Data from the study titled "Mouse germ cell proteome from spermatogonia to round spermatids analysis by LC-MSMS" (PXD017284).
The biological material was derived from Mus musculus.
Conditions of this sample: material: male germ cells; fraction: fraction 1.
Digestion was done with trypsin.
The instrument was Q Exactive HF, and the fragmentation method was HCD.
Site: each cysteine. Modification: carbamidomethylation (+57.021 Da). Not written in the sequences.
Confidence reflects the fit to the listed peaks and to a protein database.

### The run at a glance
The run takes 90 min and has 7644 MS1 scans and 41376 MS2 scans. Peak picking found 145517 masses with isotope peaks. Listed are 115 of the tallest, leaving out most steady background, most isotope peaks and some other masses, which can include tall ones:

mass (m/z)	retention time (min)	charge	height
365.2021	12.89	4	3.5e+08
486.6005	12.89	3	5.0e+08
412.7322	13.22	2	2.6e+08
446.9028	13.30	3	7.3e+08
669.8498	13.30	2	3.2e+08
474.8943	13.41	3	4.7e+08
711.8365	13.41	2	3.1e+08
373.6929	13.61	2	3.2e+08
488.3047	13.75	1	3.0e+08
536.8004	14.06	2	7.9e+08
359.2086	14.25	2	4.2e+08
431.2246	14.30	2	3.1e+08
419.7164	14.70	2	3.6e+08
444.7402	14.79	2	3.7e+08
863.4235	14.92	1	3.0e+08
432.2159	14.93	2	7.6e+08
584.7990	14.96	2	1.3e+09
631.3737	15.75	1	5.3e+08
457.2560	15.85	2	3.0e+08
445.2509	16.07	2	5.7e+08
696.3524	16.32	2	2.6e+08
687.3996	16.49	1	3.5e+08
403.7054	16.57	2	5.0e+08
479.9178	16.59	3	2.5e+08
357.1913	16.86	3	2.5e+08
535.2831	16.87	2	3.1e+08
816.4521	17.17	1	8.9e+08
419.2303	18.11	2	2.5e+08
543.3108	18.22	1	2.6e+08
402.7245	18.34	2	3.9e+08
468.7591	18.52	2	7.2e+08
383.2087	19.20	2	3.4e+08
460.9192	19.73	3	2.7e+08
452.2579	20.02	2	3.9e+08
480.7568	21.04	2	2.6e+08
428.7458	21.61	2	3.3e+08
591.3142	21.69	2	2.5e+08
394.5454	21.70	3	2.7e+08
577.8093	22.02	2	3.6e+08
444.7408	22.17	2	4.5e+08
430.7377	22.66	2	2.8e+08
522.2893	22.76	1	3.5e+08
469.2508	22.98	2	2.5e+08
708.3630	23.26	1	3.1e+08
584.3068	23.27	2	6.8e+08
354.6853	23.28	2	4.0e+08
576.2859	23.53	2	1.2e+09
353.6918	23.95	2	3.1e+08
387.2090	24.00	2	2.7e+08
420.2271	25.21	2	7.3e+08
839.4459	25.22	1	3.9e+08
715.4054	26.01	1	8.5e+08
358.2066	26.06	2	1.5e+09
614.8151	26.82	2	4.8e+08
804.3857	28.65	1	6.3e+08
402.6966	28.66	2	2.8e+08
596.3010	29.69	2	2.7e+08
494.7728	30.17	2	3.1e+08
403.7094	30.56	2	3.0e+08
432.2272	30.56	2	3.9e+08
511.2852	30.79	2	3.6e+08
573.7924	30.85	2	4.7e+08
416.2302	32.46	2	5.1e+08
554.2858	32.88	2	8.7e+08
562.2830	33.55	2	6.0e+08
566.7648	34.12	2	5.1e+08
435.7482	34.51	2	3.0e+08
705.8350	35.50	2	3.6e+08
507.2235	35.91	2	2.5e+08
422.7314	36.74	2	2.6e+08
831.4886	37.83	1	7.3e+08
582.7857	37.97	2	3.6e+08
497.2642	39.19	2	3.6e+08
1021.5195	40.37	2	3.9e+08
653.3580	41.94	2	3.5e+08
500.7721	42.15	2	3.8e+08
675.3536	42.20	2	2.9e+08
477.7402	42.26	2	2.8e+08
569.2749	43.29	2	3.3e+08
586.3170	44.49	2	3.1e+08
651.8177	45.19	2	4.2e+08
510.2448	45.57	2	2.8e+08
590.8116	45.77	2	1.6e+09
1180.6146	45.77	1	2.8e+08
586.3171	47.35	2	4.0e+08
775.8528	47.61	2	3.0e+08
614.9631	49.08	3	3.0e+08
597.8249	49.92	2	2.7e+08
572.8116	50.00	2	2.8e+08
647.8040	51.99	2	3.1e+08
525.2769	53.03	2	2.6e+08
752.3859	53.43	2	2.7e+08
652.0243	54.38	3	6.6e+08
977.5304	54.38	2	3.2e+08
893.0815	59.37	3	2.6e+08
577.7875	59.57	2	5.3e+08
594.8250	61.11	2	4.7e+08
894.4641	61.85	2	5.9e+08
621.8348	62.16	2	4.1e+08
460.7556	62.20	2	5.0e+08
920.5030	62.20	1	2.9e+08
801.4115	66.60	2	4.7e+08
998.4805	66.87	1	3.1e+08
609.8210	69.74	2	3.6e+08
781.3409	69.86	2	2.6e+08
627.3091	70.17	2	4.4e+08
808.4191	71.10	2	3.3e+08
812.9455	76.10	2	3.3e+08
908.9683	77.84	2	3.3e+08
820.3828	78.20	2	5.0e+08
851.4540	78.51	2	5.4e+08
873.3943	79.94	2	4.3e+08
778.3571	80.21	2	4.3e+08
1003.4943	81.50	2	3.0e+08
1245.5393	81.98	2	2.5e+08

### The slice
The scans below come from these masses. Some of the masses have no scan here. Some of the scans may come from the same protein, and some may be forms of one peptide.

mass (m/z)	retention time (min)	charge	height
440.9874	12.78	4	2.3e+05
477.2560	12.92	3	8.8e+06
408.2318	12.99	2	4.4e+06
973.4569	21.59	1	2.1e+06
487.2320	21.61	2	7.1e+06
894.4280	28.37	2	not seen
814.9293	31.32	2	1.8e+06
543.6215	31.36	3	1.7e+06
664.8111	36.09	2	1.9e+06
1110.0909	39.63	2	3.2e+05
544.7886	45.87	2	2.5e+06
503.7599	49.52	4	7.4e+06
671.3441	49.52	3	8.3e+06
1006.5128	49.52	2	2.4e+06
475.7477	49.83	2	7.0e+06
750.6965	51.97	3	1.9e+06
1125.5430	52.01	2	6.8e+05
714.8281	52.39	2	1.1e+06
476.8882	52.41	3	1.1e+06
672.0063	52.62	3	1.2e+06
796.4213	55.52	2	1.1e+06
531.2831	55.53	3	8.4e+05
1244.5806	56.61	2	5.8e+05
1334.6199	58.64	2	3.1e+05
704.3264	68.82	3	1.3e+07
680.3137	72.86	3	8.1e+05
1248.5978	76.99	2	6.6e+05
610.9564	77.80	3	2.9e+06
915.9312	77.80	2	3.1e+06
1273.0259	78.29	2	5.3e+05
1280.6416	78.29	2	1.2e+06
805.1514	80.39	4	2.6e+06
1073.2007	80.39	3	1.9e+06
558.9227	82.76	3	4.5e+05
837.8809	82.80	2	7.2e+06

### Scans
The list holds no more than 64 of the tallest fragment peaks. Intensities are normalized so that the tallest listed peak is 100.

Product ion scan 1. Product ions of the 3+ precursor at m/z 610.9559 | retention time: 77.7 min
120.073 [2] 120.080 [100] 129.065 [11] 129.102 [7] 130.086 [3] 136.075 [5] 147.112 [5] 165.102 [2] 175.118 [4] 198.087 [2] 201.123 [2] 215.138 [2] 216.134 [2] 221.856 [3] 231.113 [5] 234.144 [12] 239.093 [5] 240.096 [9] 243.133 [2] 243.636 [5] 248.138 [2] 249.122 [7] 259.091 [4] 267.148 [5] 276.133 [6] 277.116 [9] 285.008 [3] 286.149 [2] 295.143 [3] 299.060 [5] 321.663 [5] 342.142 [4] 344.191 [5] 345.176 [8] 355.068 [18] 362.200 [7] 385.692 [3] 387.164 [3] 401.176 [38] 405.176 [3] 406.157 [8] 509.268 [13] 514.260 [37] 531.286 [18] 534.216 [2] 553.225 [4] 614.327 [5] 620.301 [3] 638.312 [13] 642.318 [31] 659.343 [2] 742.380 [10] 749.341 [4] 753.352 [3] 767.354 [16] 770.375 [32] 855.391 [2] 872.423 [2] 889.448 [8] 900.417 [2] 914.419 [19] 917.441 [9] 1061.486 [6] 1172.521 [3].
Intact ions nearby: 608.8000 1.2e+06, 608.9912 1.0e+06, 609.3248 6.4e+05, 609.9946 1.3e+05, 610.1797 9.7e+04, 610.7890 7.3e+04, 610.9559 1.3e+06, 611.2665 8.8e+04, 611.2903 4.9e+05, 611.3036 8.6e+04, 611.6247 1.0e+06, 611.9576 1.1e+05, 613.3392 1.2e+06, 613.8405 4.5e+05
Peak assignments: 147.112 (y1 +K); 234.144 (y2 +S); 362.200 (y3 +Q); 509.268 (y4 +F); 638.312 (y5 +E); 767.354 (y6 +E); 914.419 (y7 +F); 1061.486 (y8 +F); 286.149 (b2 +RE); 401.176 (b3 +D); 514.260 (b4 +I); 642.318 (b5 +Q); 321.663 (b5^2); 770.375 (b6 +Q); 385.692 (b6^2); 917.441 (b7 +F); 129.102 (y1-18); 130.086 (y1-17); 216.134 (y2-18); 344.191 (y3-18); 345.176 (y3-17); 620.301 (y5-18); 749.341 (y6-18); 1172.521 (y9-17); 249.122 (b4-17^2); 753.352 (b6-17); 900.417 (b7-17); 614.327 (a5); 742.380 (a6); 889.448 (a7); 248.138 (QF-28 internal); 259.091 (EE internal); 267.148 (FF-28 internal); 276.133 (QF internal); 277.116 (FE internal); 295.143 (FF internal); 387.164 (EFQ-18 internal); 405.176 (EFQ internal); 406.157 (FEE internal); 534.216 (EEFQ internal); 553.225 (FFEE internal); 120.080 (immonium F)
Putative IDs:
#1 REDIQQFFEEFQSK (99%)

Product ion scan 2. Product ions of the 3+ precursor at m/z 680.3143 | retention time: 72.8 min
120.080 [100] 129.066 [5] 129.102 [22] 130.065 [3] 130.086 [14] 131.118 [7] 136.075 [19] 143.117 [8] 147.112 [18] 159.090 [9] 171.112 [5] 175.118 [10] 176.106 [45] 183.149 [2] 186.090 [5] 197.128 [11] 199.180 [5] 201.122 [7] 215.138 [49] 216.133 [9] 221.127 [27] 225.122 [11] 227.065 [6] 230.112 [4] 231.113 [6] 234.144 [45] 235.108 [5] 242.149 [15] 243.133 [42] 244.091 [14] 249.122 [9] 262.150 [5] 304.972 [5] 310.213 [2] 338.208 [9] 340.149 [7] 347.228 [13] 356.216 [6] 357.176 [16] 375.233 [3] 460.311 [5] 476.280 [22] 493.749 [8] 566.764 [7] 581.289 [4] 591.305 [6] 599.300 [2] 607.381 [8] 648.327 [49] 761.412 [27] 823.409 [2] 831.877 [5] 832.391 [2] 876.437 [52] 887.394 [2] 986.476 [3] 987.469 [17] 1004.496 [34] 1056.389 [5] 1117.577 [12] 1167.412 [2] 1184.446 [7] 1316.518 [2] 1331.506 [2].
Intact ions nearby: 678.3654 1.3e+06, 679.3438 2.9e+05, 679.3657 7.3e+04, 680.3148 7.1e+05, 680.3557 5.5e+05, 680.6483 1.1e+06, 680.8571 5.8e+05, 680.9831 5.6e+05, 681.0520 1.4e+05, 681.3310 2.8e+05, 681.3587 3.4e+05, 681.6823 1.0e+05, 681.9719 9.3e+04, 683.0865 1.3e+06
Peak assignments: 147.112 (y1 +K); 234.144 (y2 +S); 347.228 (y3 +I); 460.311 (y4 +L); 607.381 (y5 +F); 831.877 (y13^2); 249.122 (b2 +FT); 129.102 (y1-18); 130.086 (y1-17); 216.133 (y2-18); 887.394 (y14-17^2); 231.113 (b2-18); 221.127 (a2); 120.080 (immonium F); 136.075 (immonium Y)
Putative IDs:
#1 FTQDDYDRFEN[+0.9840]FLISK (80%)

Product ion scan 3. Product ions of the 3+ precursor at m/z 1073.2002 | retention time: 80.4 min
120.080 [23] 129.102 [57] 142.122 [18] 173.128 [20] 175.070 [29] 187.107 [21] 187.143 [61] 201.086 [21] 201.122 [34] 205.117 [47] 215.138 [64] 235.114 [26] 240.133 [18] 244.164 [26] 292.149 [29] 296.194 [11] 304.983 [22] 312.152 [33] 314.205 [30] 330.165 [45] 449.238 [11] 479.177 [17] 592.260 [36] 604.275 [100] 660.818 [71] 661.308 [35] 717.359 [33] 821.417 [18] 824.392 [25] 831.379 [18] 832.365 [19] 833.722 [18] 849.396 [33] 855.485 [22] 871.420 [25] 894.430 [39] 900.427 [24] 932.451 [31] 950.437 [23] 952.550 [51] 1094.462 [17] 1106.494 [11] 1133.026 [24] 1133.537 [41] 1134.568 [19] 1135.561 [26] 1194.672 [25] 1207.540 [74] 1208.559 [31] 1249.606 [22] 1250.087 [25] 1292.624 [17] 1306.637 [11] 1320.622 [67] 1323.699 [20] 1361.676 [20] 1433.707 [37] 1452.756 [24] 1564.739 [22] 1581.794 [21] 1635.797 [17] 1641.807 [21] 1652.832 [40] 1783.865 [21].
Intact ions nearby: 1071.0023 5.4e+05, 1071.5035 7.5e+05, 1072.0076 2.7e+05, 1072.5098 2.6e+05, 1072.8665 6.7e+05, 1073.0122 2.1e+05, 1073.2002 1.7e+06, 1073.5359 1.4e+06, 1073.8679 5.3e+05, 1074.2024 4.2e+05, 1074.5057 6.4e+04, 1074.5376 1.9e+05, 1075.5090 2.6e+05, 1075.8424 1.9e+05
Peak assignments: 205.117 (y2 +SV); 292.149 (y3 +S); 855.485 (y8); 952.550 (y9 +P); 1194.672 (y11 +KN); 1323.699 (y12 +E); 1452.756 (y13 +E); 1581.794 (y14 +E); 1652.832 (y15 +A); 1783.865 (y16 +M); 215.138 (b2 +IT); 330.165 (b3 +D); 592.260 (b5 +FD); 849.396 (b7 +KE); 950.437 (b8 +T); 1207.540 (b10 +QE); 604.275 (b10^2); 1320.622 (b11 +L); 660.818 (b11^2); 1433.707 (b12 +L); 717.359 (b12^2); 1564.739 (b13 +M); 1635.797 (b14 +A); 1133.026 (b19^2); 1250.087 (b21^2 +PH); 1306.637 (b22^2 +L); 187.107 (y2-18); 1361.676 (y24-18^2); 312.152 (b3-18); 831.379 (b7-18); 832.365 (b7-17); 932.451 (b8-18); 187.143 (a2); 1292.624 (a11); 173.128 (LS-28 internal); 175.070 (SS internal); 201.086 (AE internal); 201.122 (LS internal); 296.194 (LSI-18 internal); 314.205 (LSI internal); 479.177 (TDFD internal); 120.080 (immonium F); 1133.537 (b19^2 iso1)
Putative IDs:
#1 ITDFDKETQELLMAEEEKNPHLSILSSV selected as M+1 (99%)

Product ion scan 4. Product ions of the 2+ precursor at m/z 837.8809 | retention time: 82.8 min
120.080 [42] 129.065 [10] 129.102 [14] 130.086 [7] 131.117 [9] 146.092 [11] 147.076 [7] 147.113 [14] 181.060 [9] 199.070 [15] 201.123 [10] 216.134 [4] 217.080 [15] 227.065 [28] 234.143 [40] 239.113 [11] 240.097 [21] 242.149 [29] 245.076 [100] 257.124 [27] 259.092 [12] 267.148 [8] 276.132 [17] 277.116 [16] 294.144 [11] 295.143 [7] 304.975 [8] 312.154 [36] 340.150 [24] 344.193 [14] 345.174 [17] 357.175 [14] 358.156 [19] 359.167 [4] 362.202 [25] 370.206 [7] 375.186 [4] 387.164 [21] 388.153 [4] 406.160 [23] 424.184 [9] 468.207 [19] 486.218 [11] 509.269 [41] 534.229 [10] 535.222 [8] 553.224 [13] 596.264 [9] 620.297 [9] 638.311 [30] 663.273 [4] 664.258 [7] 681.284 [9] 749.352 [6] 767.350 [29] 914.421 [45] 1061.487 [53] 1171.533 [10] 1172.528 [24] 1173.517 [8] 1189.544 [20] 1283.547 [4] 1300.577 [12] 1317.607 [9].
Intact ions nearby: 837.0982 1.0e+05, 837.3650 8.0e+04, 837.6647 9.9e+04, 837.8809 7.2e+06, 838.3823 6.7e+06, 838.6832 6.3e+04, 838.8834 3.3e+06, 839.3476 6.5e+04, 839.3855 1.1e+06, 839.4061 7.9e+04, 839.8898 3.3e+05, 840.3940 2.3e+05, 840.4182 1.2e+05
Against scan 1, this peptide measures about 156.10 Da lighter. The peaks in common include scan 1's y1, y2, y3, y4, y5, y6, y7 and y8. Moved by the same mass: scan 1's b3 to 245.076 (b2 here), b4 to 358.156 (b3 here), b5 to 486.218 (b4 here).
Peak assignments: 147.113 (y1 +K); 234.143 (y2 +S); 362.202 (y3 +Q); 509.269 (y4 +F); 638.311 (y5 +E); 767.350 (y6 +E); 914.421 (y7 +F); 1061.487 (y8 +F); 1189.544 (y9 +Q); 1317.607 (y10 +Q); 245.076 (b2 +ED); 358.156 (b3 +I); 486.218 (b4 +Q); 129.102 (y1-18); 130.086 (y1-17); 216.134 (y2-18); 344.193 (y3-18); 345.174 (y3-17); 620.297 (y5-18); 1171.533 (y9-18); 1172.528 (y9-17); 1300.577 (y10-17); 227.065 (b2-18); 340.150 (b3-18); 468.207 (b4-18); 596.264 (b5-18); 217.080 (a2); 242.149 (IQ internal); 257.124 (QQ internal); 259.092 (EE internal); 267.148 (FF-28 internal); 276.132 (QF internal); 277.116 (FE internal); 295.143 (FF internal); 357.175 (DIQ internal); 370.206 (IQQ internal); 406.160 (FEE internal); 424.184 (FFE internal); 553.224 (FFEE internal); 120.080 (immonium F)
Putative IDs:
#1 EDIQQFFEEFQSK (99%)

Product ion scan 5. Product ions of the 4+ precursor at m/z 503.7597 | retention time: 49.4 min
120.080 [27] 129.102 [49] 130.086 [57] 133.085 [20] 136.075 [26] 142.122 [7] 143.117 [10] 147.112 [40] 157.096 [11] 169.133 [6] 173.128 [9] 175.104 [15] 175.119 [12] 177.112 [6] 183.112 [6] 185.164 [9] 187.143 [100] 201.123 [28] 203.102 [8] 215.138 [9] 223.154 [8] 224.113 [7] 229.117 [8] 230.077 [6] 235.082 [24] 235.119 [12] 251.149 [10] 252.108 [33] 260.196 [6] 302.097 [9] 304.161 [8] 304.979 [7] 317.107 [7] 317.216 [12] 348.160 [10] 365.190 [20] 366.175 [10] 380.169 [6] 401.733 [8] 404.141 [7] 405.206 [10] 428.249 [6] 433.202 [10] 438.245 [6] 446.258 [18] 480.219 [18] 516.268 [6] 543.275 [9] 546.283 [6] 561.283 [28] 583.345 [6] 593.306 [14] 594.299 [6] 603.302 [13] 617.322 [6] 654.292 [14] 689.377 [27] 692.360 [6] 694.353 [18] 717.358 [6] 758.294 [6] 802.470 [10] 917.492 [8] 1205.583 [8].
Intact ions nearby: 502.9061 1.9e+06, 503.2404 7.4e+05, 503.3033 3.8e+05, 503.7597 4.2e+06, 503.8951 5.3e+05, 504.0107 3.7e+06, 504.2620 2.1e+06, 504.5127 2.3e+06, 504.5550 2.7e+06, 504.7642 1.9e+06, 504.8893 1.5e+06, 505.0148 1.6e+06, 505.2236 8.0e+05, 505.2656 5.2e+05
Peak assignments: 147.112 (y1 +K); 260.196 (y2 +L); 317.216 (y3 +G); 446.258 (y4 +E); 561.283 (y5 +D); 689.377 (y6 +K); 802.470 (y7 +L); 401.733 (y7^2); 917.492 (y8 +D); 516.268 (y9^2 +N); 1205.583 (y11 +SS); 603.302 (y11^2); 717.358 (y13^2 +DI); 215.138 (b2 +TL); 694.353 (b6); 129.102 (y1-18); 130.086 (y1-17); 428.249 (y4-18); 543.275 (y5-18); 594.299 (y11-18^2); 187.143 (a2); 173.128 (IS-28 internal); 183.112 (IS-18 internal); 201.123 (IS internal); 223.154 (HL-28 internal); 224.113 (NH-28 internal); 229.117 (LD internal); 230.077 (ND internal); 251.149 (HL internal); 252.108 (NH internal); 302.097 (DEG internal); 317.107 (SND internal); 365.190 (LNH internal); 366.175 (HLD internal); 404.141 (SSND internal); 480.219 (NHLD internal)
Putative IDs:
#1 TLNHLDISSNDLKDEGLK (99%)

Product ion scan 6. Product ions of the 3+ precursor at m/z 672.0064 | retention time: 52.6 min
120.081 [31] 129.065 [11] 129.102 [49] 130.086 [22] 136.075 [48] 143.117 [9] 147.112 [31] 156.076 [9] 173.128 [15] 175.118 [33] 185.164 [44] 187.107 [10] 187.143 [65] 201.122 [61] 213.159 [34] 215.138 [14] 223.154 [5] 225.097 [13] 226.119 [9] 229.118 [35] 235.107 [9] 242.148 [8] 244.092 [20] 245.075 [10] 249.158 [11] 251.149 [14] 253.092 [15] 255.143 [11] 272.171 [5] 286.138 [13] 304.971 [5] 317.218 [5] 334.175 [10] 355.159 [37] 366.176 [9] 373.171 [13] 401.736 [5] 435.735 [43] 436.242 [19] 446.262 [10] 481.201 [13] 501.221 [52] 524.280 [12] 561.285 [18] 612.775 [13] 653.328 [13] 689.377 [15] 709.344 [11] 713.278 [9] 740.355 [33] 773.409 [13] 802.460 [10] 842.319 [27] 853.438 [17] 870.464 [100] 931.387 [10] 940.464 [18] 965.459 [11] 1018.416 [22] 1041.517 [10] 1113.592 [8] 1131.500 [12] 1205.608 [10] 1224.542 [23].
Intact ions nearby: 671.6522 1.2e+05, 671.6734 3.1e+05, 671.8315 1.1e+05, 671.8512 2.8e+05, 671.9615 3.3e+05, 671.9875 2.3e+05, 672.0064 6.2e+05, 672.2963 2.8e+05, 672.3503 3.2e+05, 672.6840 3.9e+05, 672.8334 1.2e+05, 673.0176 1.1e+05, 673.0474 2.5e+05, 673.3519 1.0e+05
Peak assignments: 147.112 (y1 +K); 317.218 (y3 +GL); 446.262 (y4 +E); 561.285 (y5 +D); 689.377 (y6 +K); 802.460 (y7 +L); 401.736 (y7^2); 1205.608 (y11); 215.138 (b2 +TL); 129.102 (y1-18); 130.086 (y1-17); 965.459 (b9-17); 187.143 (a2)
Putative IDs:
#1 TLN[+0.9840]HLDISSNDLKDEGLK selected as M+1 (80%)
#2 TLNHLDISSN[+0.9840]DLKDEGLK selected as M+1 (5%)

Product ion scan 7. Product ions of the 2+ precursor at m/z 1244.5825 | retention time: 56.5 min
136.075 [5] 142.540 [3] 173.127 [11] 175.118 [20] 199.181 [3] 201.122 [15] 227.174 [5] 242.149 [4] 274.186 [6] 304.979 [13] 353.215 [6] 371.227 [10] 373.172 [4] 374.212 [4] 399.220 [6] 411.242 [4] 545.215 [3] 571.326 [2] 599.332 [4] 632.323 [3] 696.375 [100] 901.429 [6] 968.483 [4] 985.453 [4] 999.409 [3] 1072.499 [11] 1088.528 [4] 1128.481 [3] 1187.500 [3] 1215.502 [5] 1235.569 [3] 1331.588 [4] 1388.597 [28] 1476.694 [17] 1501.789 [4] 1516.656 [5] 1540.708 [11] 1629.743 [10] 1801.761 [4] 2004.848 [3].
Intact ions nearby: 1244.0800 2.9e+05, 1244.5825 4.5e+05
Peak assignments: 175.118 (y1 +R); 274.186 (y2 +V); 411.242 (y3 +H); 696.375 (y6 +PST); 985.453 (y9 +SSD); 1072.499 (y10 +S); 1331.588 (y13 +GSD); 1388.597 (y14 +G); 1516.656 (y15 +Q); 1629.743 (y16 +L); 1801.761 (y18 +GD); 201.122 (b2 +SL); 371.227 (b4 +LG); 599.332 (b6 +LD); 353.215 (b4-18); 173.127 (a2); 1235.569 (precursor-17^2); 199.181 (LL-28 internal); 227.174 (LL internal); 242.149 (LQ internal); 373.172 (GLDS internal); 399.220 (LGLD internal)
Putative IDs:
#1 SLLGLDSGDLQGGSDSSSDPSTHVR selected as M+1 (99%)

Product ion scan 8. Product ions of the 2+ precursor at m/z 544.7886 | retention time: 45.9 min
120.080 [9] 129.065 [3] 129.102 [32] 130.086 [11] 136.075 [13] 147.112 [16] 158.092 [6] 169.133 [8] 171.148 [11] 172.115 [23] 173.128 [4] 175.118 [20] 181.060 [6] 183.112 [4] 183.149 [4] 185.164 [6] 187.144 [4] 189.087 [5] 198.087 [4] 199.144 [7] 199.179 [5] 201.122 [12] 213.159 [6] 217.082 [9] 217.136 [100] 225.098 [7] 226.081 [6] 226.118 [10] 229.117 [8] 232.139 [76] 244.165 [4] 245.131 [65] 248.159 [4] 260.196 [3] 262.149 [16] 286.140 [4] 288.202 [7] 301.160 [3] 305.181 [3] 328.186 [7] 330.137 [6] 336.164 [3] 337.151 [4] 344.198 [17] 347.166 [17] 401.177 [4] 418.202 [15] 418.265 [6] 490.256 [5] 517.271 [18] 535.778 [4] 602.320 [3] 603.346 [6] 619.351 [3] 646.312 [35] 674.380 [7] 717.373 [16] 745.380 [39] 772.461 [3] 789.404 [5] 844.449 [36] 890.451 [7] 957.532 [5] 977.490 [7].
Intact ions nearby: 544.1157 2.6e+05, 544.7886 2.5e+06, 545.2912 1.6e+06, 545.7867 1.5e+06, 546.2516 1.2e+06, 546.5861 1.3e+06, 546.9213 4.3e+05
Peak assignments: 175.118 (y1 +R); 232.139 (y2 +G); 347.166 (y3 +N[+0.9840]); 418.202 (y4 +A); 517.271 (y5 +V); 646.312 (y6 +E); 745.380 (y7 +V); 844.449 (y8 +V); 957.532 (y9 +L); 245.131 (b2 +ML); 344.198 (b3 +V); 158.092 (y1-17); 330.137 (y3-17); 401.177 (y4-17); 217.136 (a2); 171.148 (VV-28 internal); 185.164 (LV-28 internal); 199.144 (VV internal); 201.122 (VE-28 internal); 213.159 (LV internal); 229.117 (VE internal); 286.140 (VAN[+0.9840] internal); 328.186 (VVE internal)
Putative IDs:
#1 MLVVEVAN[+0.9840]GR (99%)

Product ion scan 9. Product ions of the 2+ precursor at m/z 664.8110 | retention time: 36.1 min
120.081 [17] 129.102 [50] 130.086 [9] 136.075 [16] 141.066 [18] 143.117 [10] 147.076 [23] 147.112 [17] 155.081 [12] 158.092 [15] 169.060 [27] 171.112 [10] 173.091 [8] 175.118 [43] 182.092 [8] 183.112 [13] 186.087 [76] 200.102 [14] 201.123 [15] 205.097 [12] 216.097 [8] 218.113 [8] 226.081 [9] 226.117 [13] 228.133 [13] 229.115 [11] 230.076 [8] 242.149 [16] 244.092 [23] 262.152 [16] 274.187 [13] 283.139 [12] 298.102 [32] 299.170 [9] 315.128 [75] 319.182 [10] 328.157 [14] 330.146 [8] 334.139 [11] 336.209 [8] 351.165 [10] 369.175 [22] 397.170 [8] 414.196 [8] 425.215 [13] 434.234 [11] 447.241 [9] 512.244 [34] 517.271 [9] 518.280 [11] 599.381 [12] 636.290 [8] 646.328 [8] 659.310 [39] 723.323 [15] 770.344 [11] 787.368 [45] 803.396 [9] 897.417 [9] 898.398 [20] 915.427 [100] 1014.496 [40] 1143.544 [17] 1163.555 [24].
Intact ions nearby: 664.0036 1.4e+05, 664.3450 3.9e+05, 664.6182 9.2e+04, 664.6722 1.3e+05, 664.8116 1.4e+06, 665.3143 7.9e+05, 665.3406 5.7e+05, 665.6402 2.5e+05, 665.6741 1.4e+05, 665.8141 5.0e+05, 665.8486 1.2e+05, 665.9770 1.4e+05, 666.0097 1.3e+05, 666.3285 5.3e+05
Peak assignments: none made
Putative IDs: no reliable match

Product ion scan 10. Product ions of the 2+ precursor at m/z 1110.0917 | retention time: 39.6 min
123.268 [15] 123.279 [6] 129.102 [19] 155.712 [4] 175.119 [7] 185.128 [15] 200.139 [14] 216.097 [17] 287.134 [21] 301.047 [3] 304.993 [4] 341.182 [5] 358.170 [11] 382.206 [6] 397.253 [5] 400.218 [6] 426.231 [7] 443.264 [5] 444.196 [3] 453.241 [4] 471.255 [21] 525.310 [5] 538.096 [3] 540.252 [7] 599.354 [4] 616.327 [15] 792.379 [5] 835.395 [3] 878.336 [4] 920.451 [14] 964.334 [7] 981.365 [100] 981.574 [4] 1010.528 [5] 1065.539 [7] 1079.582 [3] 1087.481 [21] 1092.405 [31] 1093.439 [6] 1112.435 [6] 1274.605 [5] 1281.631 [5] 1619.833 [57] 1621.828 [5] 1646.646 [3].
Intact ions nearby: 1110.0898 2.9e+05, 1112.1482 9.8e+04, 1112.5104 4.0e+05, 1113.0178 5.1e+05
Peak assignments: 397.253 (y3 +HIK); 525.310 (y5 +GA); 1010.528 (y9); 1281.631 (y12 +AAE); 1619.833 (y16); 185.128 (b2 +LA); 400.218 (b4 +SQ); 471.255 (b5 +A); 599.354 (b6 +K); 129.102 (y1-18); 382.206 (b4-18); 453.241 (b5-18); 287.134 (ASQ internal); 358.170 (ASQA internal)
Putative IDs:
#1 LASQAKPAAVAAENEEIGAHIK selected as M+1 (90%)

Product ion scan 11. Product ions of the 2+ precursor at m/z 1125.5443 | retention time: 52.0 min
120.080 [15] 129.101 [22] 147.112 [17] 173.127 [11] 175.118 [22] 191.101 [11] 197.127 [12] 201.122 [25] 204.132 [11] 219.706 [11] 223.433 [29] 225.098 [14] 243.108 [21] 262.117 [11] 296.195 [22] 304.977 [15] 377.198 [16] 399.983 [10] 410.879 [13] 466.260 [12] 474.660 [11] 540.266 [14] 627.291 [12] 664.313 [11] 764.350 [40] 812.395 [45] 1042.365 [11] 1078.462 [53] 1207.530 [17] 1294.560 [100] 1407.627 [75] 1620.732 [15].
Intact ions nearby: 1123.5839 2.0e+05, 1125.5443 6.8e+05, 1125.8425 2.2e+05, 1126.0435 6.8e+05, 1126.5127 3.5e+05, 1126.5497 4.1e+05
Peak assignments: 147.112 (y1 +K); 377.198 (y3 +TE); 540.266 (y4 +Y); 627.291 (y5 +S); 764.350 (y6 +H); 1078.462 (y9 +GQE); 1207.530 (y10 +E); 1294.560 (y11 +S); 1407.627 (y12 +L); 1620.732 (y14 +NV); 201.122 (b2 +LS); 812.395 (b15^2); 129.101 (y1-18); 296.195 (b3-18); 173.127 (a2); 225.098 (HS internal); 243.108 (QN internal)
Putative IDs:
#1 LSLSTQNVLSEGQEHSYTEK (99%)

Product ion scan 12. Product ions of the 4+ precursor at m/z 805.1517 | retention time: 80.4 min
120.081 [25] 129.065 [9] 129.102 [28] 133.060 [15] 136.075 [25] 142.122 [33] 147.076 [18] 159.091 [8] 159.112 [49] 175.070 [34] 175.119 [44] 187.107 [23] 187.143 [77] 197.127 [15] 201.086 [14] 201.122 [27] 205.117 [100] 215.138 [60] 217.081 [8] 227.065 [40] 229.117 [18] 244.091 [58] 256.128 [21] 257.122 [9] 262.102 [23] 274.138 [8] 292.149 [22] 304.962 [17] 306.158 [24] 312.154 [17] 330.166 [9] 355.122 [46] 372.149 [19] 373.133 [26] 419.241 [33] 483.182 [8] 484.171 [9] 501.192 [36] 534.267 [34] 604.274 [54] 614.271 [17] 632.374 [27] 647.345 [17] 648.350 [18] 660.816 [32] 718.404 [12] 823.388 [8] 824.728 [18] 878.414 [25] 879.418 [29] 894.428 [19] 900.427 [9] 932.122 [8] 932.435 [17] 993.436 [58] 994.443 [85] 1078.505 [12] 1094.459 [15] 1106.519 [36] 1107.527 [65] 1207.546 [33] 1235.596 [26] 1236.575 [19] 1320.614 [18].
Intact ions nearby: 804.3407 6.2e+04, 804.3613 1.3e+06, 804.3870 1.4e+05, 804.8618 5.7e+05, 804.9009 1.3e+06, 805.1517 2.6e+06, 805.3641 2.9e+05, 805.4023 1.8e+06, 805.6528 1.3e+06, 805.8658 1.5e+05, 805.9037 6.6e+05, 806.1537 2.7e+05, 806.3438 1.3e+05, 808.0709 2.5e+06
Peak assignments: 205.117 (y2 +SV); 292.149 (y3 +S); 215.138 (b2 +IT); 330.166 (b3 +D); 1078.505 (b9); 1207.546 (b10 +E); 604.274 (b10^2); 1320.614 (b11 +L); 660.816 (b11^2); 900.427 (b23^3); 187.107 (y2-18); 274.138 (y3-18); 419.241 (y8-18^2); 197.127 (b2-18); 312.154 (b3-18); 932.435 (b8-18); 187.143 (a2); 120.081 (immonium F)
Putative IDs:
#1 ITDFDKETQELLMAEEEKNPHLSILSSV selected as M+1 (90%)

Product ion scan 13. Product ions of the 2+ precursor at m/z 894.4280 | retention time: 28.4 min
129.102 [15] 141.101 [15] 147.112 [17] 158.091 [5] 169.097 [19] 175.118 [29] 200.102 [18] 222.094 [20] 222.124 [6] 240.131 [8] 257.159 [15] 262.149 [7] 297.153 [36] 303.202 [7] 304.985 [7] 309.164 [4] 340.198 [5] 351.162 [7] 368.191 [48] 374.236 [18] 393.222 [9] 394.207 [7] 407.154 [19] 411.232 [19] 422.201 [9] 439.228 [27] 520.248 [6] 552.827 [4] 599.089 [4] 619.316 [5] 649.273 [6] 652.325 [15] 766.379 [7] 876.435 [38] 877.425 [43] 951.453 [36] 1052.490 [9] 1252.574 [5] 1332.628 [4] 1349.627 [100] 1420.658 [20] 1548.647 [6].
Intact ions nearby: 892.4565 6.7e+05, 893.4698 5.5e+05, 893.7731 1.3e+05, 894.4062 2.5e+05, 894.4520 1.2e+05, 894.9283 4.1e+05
Peak assignments: 175.118 (y1 +R); 951.453 (y8); 1052.490 (y9 +T); 1252.574 (y11 +EA); 1349.627 (y12 +P); 1420.658 (y13 +A); 169.097 (b2 +AP); 240.131 (b3 +A); 368.191 (b4 +Q); 439.228 (b5 +A); 158.091 (y1-17); 222.124 (b3-18); 351.162 (b4-17); 422.201 (b5-17); 141.101 (a2); 340.198 (a4); 411.232 (a5); 200.102 (AQ internal); 297.153 (PAQ internal)
Putative IDs:
#1 APAQAPEATPTYETGQR (99%)

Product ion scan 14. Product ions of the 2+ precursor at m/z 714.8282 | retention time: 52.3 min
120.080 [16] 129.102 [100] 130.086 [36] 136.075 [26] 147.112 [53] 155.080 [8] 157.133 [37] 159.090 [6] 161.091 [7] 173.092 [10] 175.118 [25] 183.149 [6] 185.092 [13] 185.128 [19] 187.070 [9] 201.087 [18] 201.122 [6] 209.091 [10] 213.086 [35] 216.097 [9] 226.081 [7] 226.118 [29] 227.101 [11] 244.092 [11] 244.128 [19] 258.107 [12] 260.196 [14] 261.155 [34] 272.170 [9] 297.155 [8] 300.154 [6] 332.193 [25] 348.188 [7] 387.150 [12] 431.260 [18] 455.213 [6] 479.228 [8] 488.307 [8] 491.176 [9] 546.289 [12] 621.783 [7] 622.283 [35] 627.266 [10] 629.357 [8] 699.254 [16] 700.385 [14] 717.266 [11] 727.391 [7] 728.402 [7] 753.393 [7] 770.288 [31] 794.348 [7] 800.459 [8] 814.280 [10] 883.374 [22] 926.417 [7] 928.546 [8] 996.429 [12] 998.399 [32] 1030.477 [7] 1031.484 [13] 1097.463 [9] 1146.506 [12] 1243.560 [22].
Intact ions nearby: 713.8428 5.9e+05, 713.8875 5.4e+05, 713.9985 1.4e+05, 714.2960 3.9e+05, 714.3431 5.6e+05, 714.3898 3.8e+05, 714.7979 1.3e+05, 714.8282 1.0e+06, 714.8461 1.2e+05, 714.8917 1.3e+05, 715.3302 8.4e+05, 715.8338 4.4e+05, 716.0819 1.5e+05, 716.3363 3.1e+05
Peak assignments: 147.112 (y1 +K); 261.155 (y2 +N); 332.193 (y3 +A); 431.260 (y4 +V); 546.289 (y5 +D); 185.128 (b2 +LA); 699.254 (b6); 770.288 (b7 +A); 883.374 (b8 +L); 998.399 (b9 +D); 1097.463 (b10 +V); 129.102 (y1-18); 130.086 (y1-17); 244.128 (y2-17); 157.133 (a2); 300.154 (DAL internal); 136.075 (immonium Y)
Putative IDs:
#1 LAPDYDALDVANK + an aluminium ion in place of three protons (+23.958 Da) (site open) (90%)

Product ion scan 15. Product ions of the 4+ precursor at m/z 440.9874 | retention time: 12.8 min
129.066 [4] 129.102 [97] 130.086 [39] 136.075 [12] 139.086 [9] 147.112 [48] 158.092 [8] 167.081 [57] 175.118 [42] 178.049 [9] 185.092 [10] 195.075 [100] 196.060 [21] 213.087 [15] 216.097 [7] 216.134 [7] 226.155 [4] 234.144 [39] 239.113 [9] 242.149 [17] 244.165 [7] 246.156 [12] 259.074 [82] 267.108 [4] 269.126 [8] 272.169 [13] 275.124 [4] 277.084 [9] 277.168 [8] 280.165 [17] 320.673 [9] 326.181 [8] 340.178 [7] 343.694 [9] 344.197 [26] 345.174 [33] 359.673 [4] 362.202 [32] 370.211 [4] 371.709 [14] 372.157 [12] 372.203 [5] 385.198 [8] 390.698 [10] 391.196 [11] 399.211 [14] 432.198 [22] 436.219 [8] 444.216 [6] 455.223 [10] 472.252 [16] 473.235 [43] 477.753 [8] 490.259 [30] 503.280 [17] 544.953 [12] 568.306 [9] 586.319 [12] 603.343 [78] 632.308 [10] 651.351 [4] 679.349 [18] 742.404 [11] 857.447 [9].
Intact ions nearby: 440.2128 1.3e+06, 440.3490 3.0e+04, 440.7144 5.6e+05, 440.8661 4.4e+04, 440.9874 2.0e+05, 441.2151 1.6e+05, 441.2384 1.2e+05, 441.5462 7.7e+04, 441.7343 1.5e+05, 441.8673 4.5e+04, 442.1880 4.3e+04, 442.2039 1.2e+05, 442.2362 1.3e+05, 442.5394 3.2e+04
Peak assignments: 175.118 (y1 +R); 246.156 (y2 +A); 857.447 (y7); 477.753 (y8^2 +P); 385.198 (y10^3 +AQ); 544.953 (y14^3); 226.155 (b2 +KP); 158.092 (y1-17)
Putative IDs:
#1 KPERPAQPPKEQEAR (90%)

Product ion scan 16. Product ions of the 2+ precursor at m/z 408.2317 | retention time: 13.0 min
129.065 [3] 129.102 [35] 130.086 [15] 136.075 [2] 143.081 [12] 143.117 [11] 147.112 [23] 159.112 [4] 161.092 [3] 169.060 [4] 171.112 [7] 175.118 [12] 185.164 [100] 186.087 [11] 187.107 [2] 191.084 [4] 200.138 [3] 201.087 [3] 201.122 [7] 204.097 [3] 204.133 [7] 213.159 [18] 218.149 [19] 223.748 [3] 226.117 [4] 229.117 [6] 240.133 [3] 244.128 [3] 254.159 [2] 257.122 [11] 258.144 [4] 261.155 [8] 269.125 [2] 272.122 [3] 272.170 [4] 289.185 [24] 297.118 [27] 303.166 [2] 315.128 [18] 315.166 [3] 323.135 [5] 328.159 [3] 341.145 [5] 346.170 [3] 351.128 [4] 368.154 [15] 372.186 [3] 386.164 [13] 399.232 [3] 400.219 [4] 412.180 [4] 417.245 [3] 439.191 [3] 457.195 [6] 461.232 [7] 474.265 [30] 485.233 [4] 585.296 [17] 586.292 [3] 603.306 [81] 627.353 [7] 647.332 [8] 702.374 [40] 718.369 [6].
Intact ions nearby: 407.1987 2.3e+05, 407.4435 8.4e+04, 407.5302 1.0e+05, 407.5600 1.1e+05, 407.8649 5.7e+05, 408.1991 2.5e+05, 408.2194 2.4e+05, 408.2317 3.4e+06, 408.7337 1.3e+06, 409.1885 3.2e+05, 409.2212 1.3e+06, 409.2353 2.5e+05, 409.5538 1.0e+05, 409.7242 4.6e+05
Peak assignments: 147.112 (y1 +K); 218.149 (y2 +A); 289.185 (y3 +A); 417.245 (y4 +Q); 474.265 (y5 +G); 603.306 (y6 +E); 702.374 (y7 +V); 213.159 (b2 +IV); 129.102 (y1-18); 130.086 (y1-17); 200.138 (y2-18); 201.122 (y2-17); 399.232 (y4-18); 400.219 (y4-17); 585.296 (y6-18); 185.164 (a2); 143.081 (AA internal); 186.087 (GQ internal); 229.117 (VE internal); 257.122 (GQA internal); 297.118 (EGQ-18 internal); 315.128 (EGQ internal); 328.159 (GQAA internal); 386.164 (EGQA internal)
Putative IDs:
#1 IVEGQAAK (99%)

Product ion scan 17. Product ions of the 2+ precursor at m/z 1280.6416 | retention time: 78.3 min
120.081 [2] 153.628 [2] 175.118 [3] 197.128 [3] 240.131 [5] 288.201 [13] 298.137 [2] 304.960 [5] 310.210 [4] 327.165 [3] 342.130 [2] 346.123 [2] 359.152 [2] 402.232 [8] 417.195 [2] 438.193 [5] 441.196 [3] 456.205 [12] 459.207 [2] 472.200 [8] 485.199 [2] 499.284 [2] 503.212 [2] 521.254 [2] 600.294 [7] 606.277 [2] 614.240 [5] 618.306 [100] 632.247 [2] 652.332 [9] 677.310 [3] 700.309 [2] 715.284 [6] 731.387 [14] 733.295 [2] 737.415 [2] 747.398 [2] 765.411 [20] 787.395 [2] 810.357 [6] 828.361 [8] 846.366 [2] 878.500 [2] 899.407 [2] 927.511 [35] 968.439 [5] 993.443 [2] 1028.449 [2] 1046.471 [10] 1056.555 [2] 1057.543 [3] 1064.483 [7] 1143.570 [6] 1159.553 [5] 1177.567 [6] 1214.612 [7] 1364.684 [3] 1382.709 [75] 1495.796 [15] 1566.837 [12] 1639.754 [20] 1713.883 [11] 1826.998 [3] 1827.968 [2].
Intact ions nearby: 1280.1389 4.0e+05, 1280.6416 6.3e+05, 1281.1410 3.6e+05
Peak assignments: none made
Putative IDs: no confident match

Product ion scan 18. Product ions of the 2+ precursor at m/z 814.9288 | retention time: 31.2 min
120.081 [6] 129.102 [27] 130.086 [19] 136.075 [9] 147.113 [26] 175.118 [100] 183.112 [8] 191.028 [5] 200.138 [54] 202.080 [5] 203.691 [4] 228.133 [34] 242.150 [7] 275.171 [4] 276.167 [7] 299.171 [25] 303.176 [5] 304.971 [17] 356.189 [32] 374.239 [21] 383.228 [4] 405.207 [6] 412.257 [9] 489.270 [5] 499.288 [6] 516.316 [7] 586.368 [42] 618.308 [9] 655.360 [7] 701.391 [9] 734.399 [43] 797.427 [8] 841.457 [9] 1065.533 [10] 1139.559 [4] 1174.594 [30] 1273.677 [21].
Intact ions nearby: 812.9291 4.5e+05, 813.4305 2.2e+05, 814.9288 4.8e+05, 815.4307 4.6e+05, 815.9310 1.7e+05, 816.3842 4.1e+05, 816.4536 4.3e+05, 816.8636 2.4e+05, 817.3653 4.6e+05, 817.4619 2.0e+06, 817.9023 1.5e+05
Peak assignments: 147.113 (y1 +K); 374.239 (y4 +AGV); 489.270 (y5 +D); 618.308 (y6 +E); 1174.594 (y11); 1273.677 (y12 +V); 228.133 (b2 +NL); 356.189 (b3 +Q); 129.102 (y1-18); 130.086 (y1-17); 200.138 (a2)
Putative IDs:
#1 NLQVSNNKIEDAGVK (99%)

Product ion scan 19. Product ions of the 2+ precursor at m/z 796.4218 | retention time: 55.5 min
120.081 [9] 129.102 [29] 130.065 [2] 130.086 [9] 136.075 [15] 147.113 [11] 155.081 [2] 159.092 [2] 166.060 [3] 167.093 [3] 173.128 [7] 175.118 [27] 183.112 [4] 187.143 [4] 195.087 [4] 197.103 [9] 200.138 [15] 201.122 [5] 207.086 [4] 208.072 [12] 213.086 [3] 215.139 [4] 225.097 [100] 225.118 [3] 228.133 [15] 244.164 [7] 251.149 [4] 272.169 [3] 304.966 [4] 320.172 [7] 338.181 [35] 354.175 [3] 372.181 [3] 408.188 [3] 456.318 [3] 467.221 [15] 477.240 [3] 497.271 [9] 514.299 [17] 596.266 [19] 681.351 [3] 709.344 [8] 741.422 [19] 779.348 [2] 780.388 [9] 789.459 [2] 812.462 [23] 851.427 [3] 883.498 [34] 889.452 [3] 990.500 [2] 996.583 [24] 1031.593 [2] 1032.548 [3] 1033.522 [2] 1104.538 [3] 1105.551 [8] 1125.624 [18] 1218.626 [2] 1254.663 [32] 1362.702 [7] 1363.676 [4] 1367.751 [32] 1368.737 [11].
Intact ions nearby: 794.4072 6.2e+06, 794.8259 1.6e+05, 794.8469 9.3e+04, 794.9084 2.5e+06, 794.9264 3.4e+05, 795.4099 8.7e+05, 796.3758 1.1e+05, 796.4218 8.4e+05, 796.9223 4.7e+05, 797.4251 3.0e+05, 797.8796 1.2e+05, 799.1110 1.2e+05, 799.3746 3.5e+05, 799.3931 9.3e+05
Peak assignments: 175.118 (y1 +R); 514.299 (y4 +PIE); 741.422 (y7 +GGI); 812.462 (y8 +A); 883.498 (y9 +A); 996.583 (y10 +L); 1125.624 (y11 +E); 1254.663 (y12 +E); 1367.751 (y13 +L); 225.097 (b2 +SH); 338.181 (b3 +L); 467.221 (b4 +E); 596.266 (b5 +E); 709.344 (b6 +L); 780.388 (b7 +A); 851.427 (b8 +A); 497.271 (y4-17); 207.086 (b2-18); 320.172 (b3-18); 197.103 (a2); 681.351 (a6); 228.133 (GGI internal); 251.149 (HL internal)
Putative IDs:
#1 SHLEELAAGGIPIER (99%)

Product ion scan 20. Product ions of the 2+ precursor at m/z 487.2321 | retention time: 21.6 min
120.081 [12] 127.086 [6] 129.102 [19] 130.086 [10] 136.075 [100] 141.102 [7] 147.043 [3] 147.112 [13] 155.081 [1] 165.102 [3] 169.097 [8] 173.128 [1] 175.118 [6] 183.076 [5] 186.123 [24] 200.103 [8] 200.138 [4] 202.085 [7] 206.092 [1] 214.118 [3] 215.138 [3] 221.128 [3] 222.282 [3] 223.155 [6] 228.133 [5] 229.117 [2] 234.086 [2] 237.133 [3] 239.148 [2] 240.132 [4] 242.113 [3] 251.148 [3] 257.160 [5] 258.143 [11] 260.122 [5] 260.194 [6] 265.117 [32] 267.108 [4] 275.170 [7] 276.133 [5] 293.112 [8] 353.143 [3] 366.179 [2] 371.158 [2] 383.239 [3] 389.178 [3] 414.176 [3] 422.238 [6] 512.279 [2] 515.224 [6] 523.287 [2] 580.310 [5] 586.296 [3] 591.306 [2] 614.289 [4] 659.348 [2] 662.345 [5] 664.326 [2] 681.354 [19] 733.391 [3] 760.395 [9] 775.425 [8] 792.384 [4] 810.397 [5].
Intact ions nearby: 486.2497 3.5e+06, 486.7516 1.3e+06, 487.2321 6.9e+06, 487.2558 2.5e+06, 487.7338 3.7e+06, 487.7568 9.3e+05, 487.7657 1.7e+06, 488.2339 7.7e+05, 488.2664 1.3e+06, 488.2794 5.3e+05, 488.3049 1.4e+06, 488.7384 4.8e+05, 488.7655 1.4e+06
Peak assignments: 147.112 (y1 +K); 275.170 (y2 +Q); 422.238 (y3 +F); 523.287 (y4 +T); 580.310 (y5 +G); 681.354 (y6 +T); 810.397 (y7 +E); 293.112 (b2 +YE); 129.102 (y1-18); 130.086 (y1-17); 257.160 (y2-18); 258.143 (y2-17); 664.326 (y6-17); 792.384 (y7-18); 265.117 (a2); 242.113 (TGT-18 internal); 260.122 (TGT internal); 276.133 (FQ internal); 120.081 (immonium F); 136.075 (immonium Y)
Putative IDs:
#1 YETGTFQK (99%)

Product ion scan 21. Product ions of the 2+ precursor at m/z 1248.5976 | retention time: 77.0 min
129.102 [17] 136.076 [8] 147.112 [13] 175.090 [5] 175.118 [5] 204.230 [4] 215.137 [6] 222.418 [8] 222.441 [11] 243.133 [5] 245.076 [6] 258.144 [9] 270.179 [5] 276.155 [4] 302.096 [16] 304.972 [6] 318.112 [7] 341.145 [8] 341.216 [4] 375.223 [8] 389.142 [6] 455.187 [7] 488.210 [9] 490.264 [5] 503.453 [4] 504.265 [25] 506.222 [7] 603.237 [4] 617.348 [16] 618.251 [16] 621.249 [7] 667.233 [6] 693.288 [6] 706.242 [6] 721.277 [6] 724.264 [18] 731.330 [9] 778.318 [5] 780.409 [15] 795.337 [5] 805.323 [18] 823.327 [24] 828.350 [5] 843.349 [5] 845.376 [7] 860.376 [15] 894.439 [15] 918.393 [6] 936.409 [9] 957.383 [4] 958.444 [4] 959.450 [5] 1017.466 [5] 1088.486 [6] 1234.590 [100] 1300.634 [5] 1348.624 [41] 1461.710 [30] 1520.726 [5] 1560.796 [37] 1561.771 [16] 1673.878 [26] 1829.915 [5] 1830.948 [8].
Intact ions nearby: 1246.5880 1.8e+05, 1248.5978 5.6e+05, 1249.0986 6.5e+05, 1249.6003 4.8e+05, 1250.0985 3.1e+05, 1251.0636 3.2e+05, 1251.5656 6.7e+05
Peak assignments: 147.112 (y1 +K); 276.155 (y2 +E); 375.223 (y3 +V); 504.265 (y4 +E); 617.348 (y5 +I); 780.409 (y6 +Y); 1234.590 (y10); 1348.624 (y11 +N); 1461.710 (y12 +L); 1560.796 (y13 +V); 1673.878 (y14 +I); 318.112 (b3 +AMD); 667.233 (b6 +EGY); 724.264 (b7 +G); 823.327 (b8 +V); 936.409 (b9 +I); 129.102 (y1-18); 258.144 (y2-18); 706.242 (b7-18); 805.323 (b8-18); 918.393 (b9-18); 1017.466 (b10-18); 175.090 (a2); 795.337 (a8); 215.137 (IE-28 internal); 243.133 (IE internal); 245.076 (DE internal); 270.179 (GVI internal); 302.096 (DEG internal); 341.145 (PNE internal); 455.187 (NPNE internal); 618.251 (PNENY internal); 731.330 (PNENYI internal); 136.076 (immonium Y)
Putative IDs:
#1 AMDEGYGVIVLNPNENYIEVEK (99%)

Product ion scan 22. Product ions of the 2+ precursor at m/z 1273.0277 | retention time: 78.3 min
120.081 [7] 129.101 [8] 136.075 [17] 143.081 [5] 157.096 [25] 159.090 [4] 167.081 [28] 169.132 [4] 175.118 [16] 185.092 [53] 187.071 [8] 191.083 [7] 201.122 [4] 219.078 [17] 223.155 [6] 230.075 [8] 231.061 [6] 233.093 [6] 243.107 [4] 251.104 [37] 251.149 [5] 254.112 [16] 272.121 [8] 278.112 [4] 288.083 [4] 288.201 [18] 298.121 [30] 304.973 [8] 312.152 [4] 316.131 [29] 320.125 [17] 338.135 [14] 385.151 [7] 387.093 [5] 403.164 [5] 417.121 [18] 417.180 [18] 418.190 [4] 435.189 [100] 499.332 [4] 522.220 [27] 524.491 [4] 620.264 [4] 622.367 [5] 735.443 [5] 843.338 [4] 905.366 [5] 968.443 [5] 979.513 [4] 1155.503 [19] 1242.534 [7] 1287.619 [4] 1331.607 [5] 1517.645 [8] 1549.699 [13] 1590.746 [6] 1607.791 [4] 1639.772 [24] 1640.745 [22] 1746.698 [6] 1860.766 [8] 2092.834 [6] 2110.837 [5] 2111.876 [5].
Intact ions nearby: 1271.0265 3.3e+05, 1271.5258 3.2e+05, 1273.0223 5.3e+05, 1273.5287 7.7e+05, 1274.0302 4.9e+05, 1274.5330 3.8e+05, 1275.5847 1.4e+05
Peak assignments: 251.104 (y2 +MT); 338.135 (y3 +S); 435.189 (y4 +P); 522.220 (y5 +S); 231.061 (b2 +DD); 288.083 (b3 +G); 417.121 (b4 +E); 905.366 (b9); 1155.503 (b11 +LH); 1242.534 (b12 +S); 1517.645 (b14 +FQ); 1860.766 (b17 +NDN); 2110.837 (b19 +YS); 233.093 (y2-18); 320.125 (y3-18); 417.180 (y4-18); 2111.876 (y19-17); 2092.834 (b19-18); 157.096 (SP-28 internal); 167.081 (SP-18 internal); 185.092 (SP internal); 187.071 (GE internal); 191.083 (SM-28 internal); 219.078 (SM internal); 223.155 (LH-28 internal); 230.075 (ND internal); 243.107 (QN internal); 251.149 (LH internal); 254.112 (SPS-18 internal); 272.121 (SPS internal); 278.112 (NY internal); 298.121 (PSM-18 internal); 316.131 (PSM internal); 403.164 (SPSM internal); 120.081 (immonium F); 136.075 (immonium Y)
Putative IDs:
#1 DDGELGGNFLHSFQNDNYSPSMT (99%)

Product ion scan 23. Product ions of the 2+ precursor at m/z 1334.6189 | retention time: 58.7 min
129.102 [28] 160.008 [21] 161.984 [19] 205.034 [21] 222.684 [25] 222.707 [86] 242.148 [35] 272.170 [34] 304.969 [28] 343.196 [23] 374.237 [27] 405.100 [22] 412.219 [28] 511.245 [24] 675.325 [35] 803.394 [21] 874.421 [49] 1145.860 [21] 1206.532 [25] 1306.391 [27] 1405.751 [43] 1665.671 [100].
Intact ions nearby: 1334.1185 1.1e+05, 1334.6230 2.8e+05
Peak assignments: 374.237 (y3 +NLK); 675.325 (y6 +ADD); 874.421 (y8 +AQ); 1206.532 (y11 +NSM); 242.148 (b2 +IQ); 343.196 (b3 +T); 129.102 (y1-18); 412.219 (b4-18)
Putative IDs:
#1 IQTSLTSASLGSADENSMAQADDNLK selected as M+1 (90%)

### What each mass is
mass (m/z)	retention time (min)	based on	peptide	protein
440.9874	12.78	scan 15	KPERPAQPPKEQEAR	Rfx5
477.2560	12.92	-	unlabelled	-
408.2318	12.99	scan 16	IVEGQAAK	Tsen34
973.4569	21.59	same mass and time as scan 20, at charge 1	YETGTFQK	Dtymk
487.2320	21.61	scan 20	YETGTFQK	Dtymk
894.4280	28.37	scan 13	APAQAPEATPTYETGQR	Tsc2
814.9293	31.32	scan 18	NLQVSNNKIEDAGVK	Nlrp4c
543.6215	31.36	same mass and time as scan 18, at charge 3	NLQVSNNKIEDAGVK	Nlrp4c
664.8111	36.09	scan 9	unlabelled	-
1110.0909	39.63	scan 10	LASQAKPAAVAAENEEIGAHIK selected as M+1	Tln1
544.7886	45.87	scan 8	MLVVEVAN[+0.9840]GR	Tsen34
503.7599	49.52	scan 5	TLNHLDISSNDLKDEGLK	Nlrp4c
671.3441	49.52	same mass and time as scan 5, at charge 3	TLNHLDISSNDLKDEGLK	Nlrp4c
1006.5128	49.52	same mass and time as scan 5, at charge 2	TLNHLDISSNDLKDEGLK	Nlrp4c
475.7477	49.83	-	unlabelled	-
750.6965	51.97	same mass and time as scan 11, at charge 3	LSLSTQNVLSEGQEHSYTEK	Nlrp4c
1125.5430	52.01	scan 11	LSLSTQNVLSEGQEHSYTEK	Nlrp4c
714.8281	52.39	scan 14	LAPDYDALDVANK + an aluminium ion in place of three protons (+23.958 Da) (site open)	Rpl23a
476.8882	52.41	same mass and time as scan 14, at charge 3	LAPDYDALDVANK plus an aluminium ion in place of three protons (+23.958 Da), site not determined	Rpl23a
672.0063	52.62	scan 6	TLN[+0.9840]HLDISSNDLKDEGLK selected as M+1 (uncertain)	Nlrp4c
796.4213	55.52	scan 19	SHLEELAAGGIPIER	Tsc2
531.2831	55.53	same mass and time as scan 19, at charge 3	SHLEELAAGGIPIER	Tsc2
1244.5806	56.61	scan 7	SLLGLDSGDLQGGSDSSSDPSTHVR selected as M+1	Tsc2
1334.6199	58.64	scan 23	IQTSLTSASLGSADENSMAQADDNLK selected as M+1	Tsc2
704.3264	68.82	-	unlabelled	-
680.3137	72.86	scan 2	FTQDDYDRFEN[+0.9840]FLISK (uncertain)	Nlrp4c, if the peptide is right
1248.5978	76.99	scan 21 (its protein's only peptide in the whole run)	AMDEGYGVIVLNPNENYIEVEK	Arb2a (rests on one peptide)
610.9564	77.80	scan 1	REDIQQFFEEFQSK	Ubr7
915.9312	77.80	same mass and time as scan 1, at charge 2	REDIQQFFEEFQSK	Ubr7
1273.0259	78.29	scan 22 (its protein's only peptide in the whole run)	DDGELGGNFLHSFQNDNYSPSMT	Ssbp3 (rests on one peptide)
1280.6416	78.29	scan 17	unlabelled	-
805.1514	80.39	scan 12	ITDFDKETQELLMAEEEKNPHLSILSSV selected as M+1	Nlrp4c
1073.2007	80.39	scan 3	ITDFDKETQELLMAEEEKNPHLSILSSV selected as M+1	Nlrp4c
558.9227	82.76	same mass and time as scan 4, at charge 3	EDIQQFFEEFQSK	Ubr7
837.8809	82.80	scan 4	EDIQQFFEEFQSK	Ubr7

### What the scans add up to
- Scans 1 and 4: 2 peptides of Putative E3 ubiquitin-protein ligase UBR7 (Ubr7, Q8BU04). These scans cover residues 399-412 of its 425 residues.
- Scans 3, 5, 6, 11, 12 and 18: 4 peptides of NACHT, LRR and PYD domains-containing protein 4C (Nlrp4c, Q3TKR3). These scans cover residues 600-619, 804-821, 864-878 and 955-982 of its 982 residues. Scan 2 may belong here too.
- Scans 7, 13, 19 and 23: 4 peptides of Tuberin (Tsc2, Q61037). These scans cover residues 991-1016, 1079-1103, 1348-1362 and 1784-1800 of its 1814 residues.
- Scans 8 and 16: 2 peptides of tRNA-splicing endonuclease subunit Sen34 (Tsen34, Q8BMZ5). These scans cover residues 1-10 and 116-123 of its 316 residues.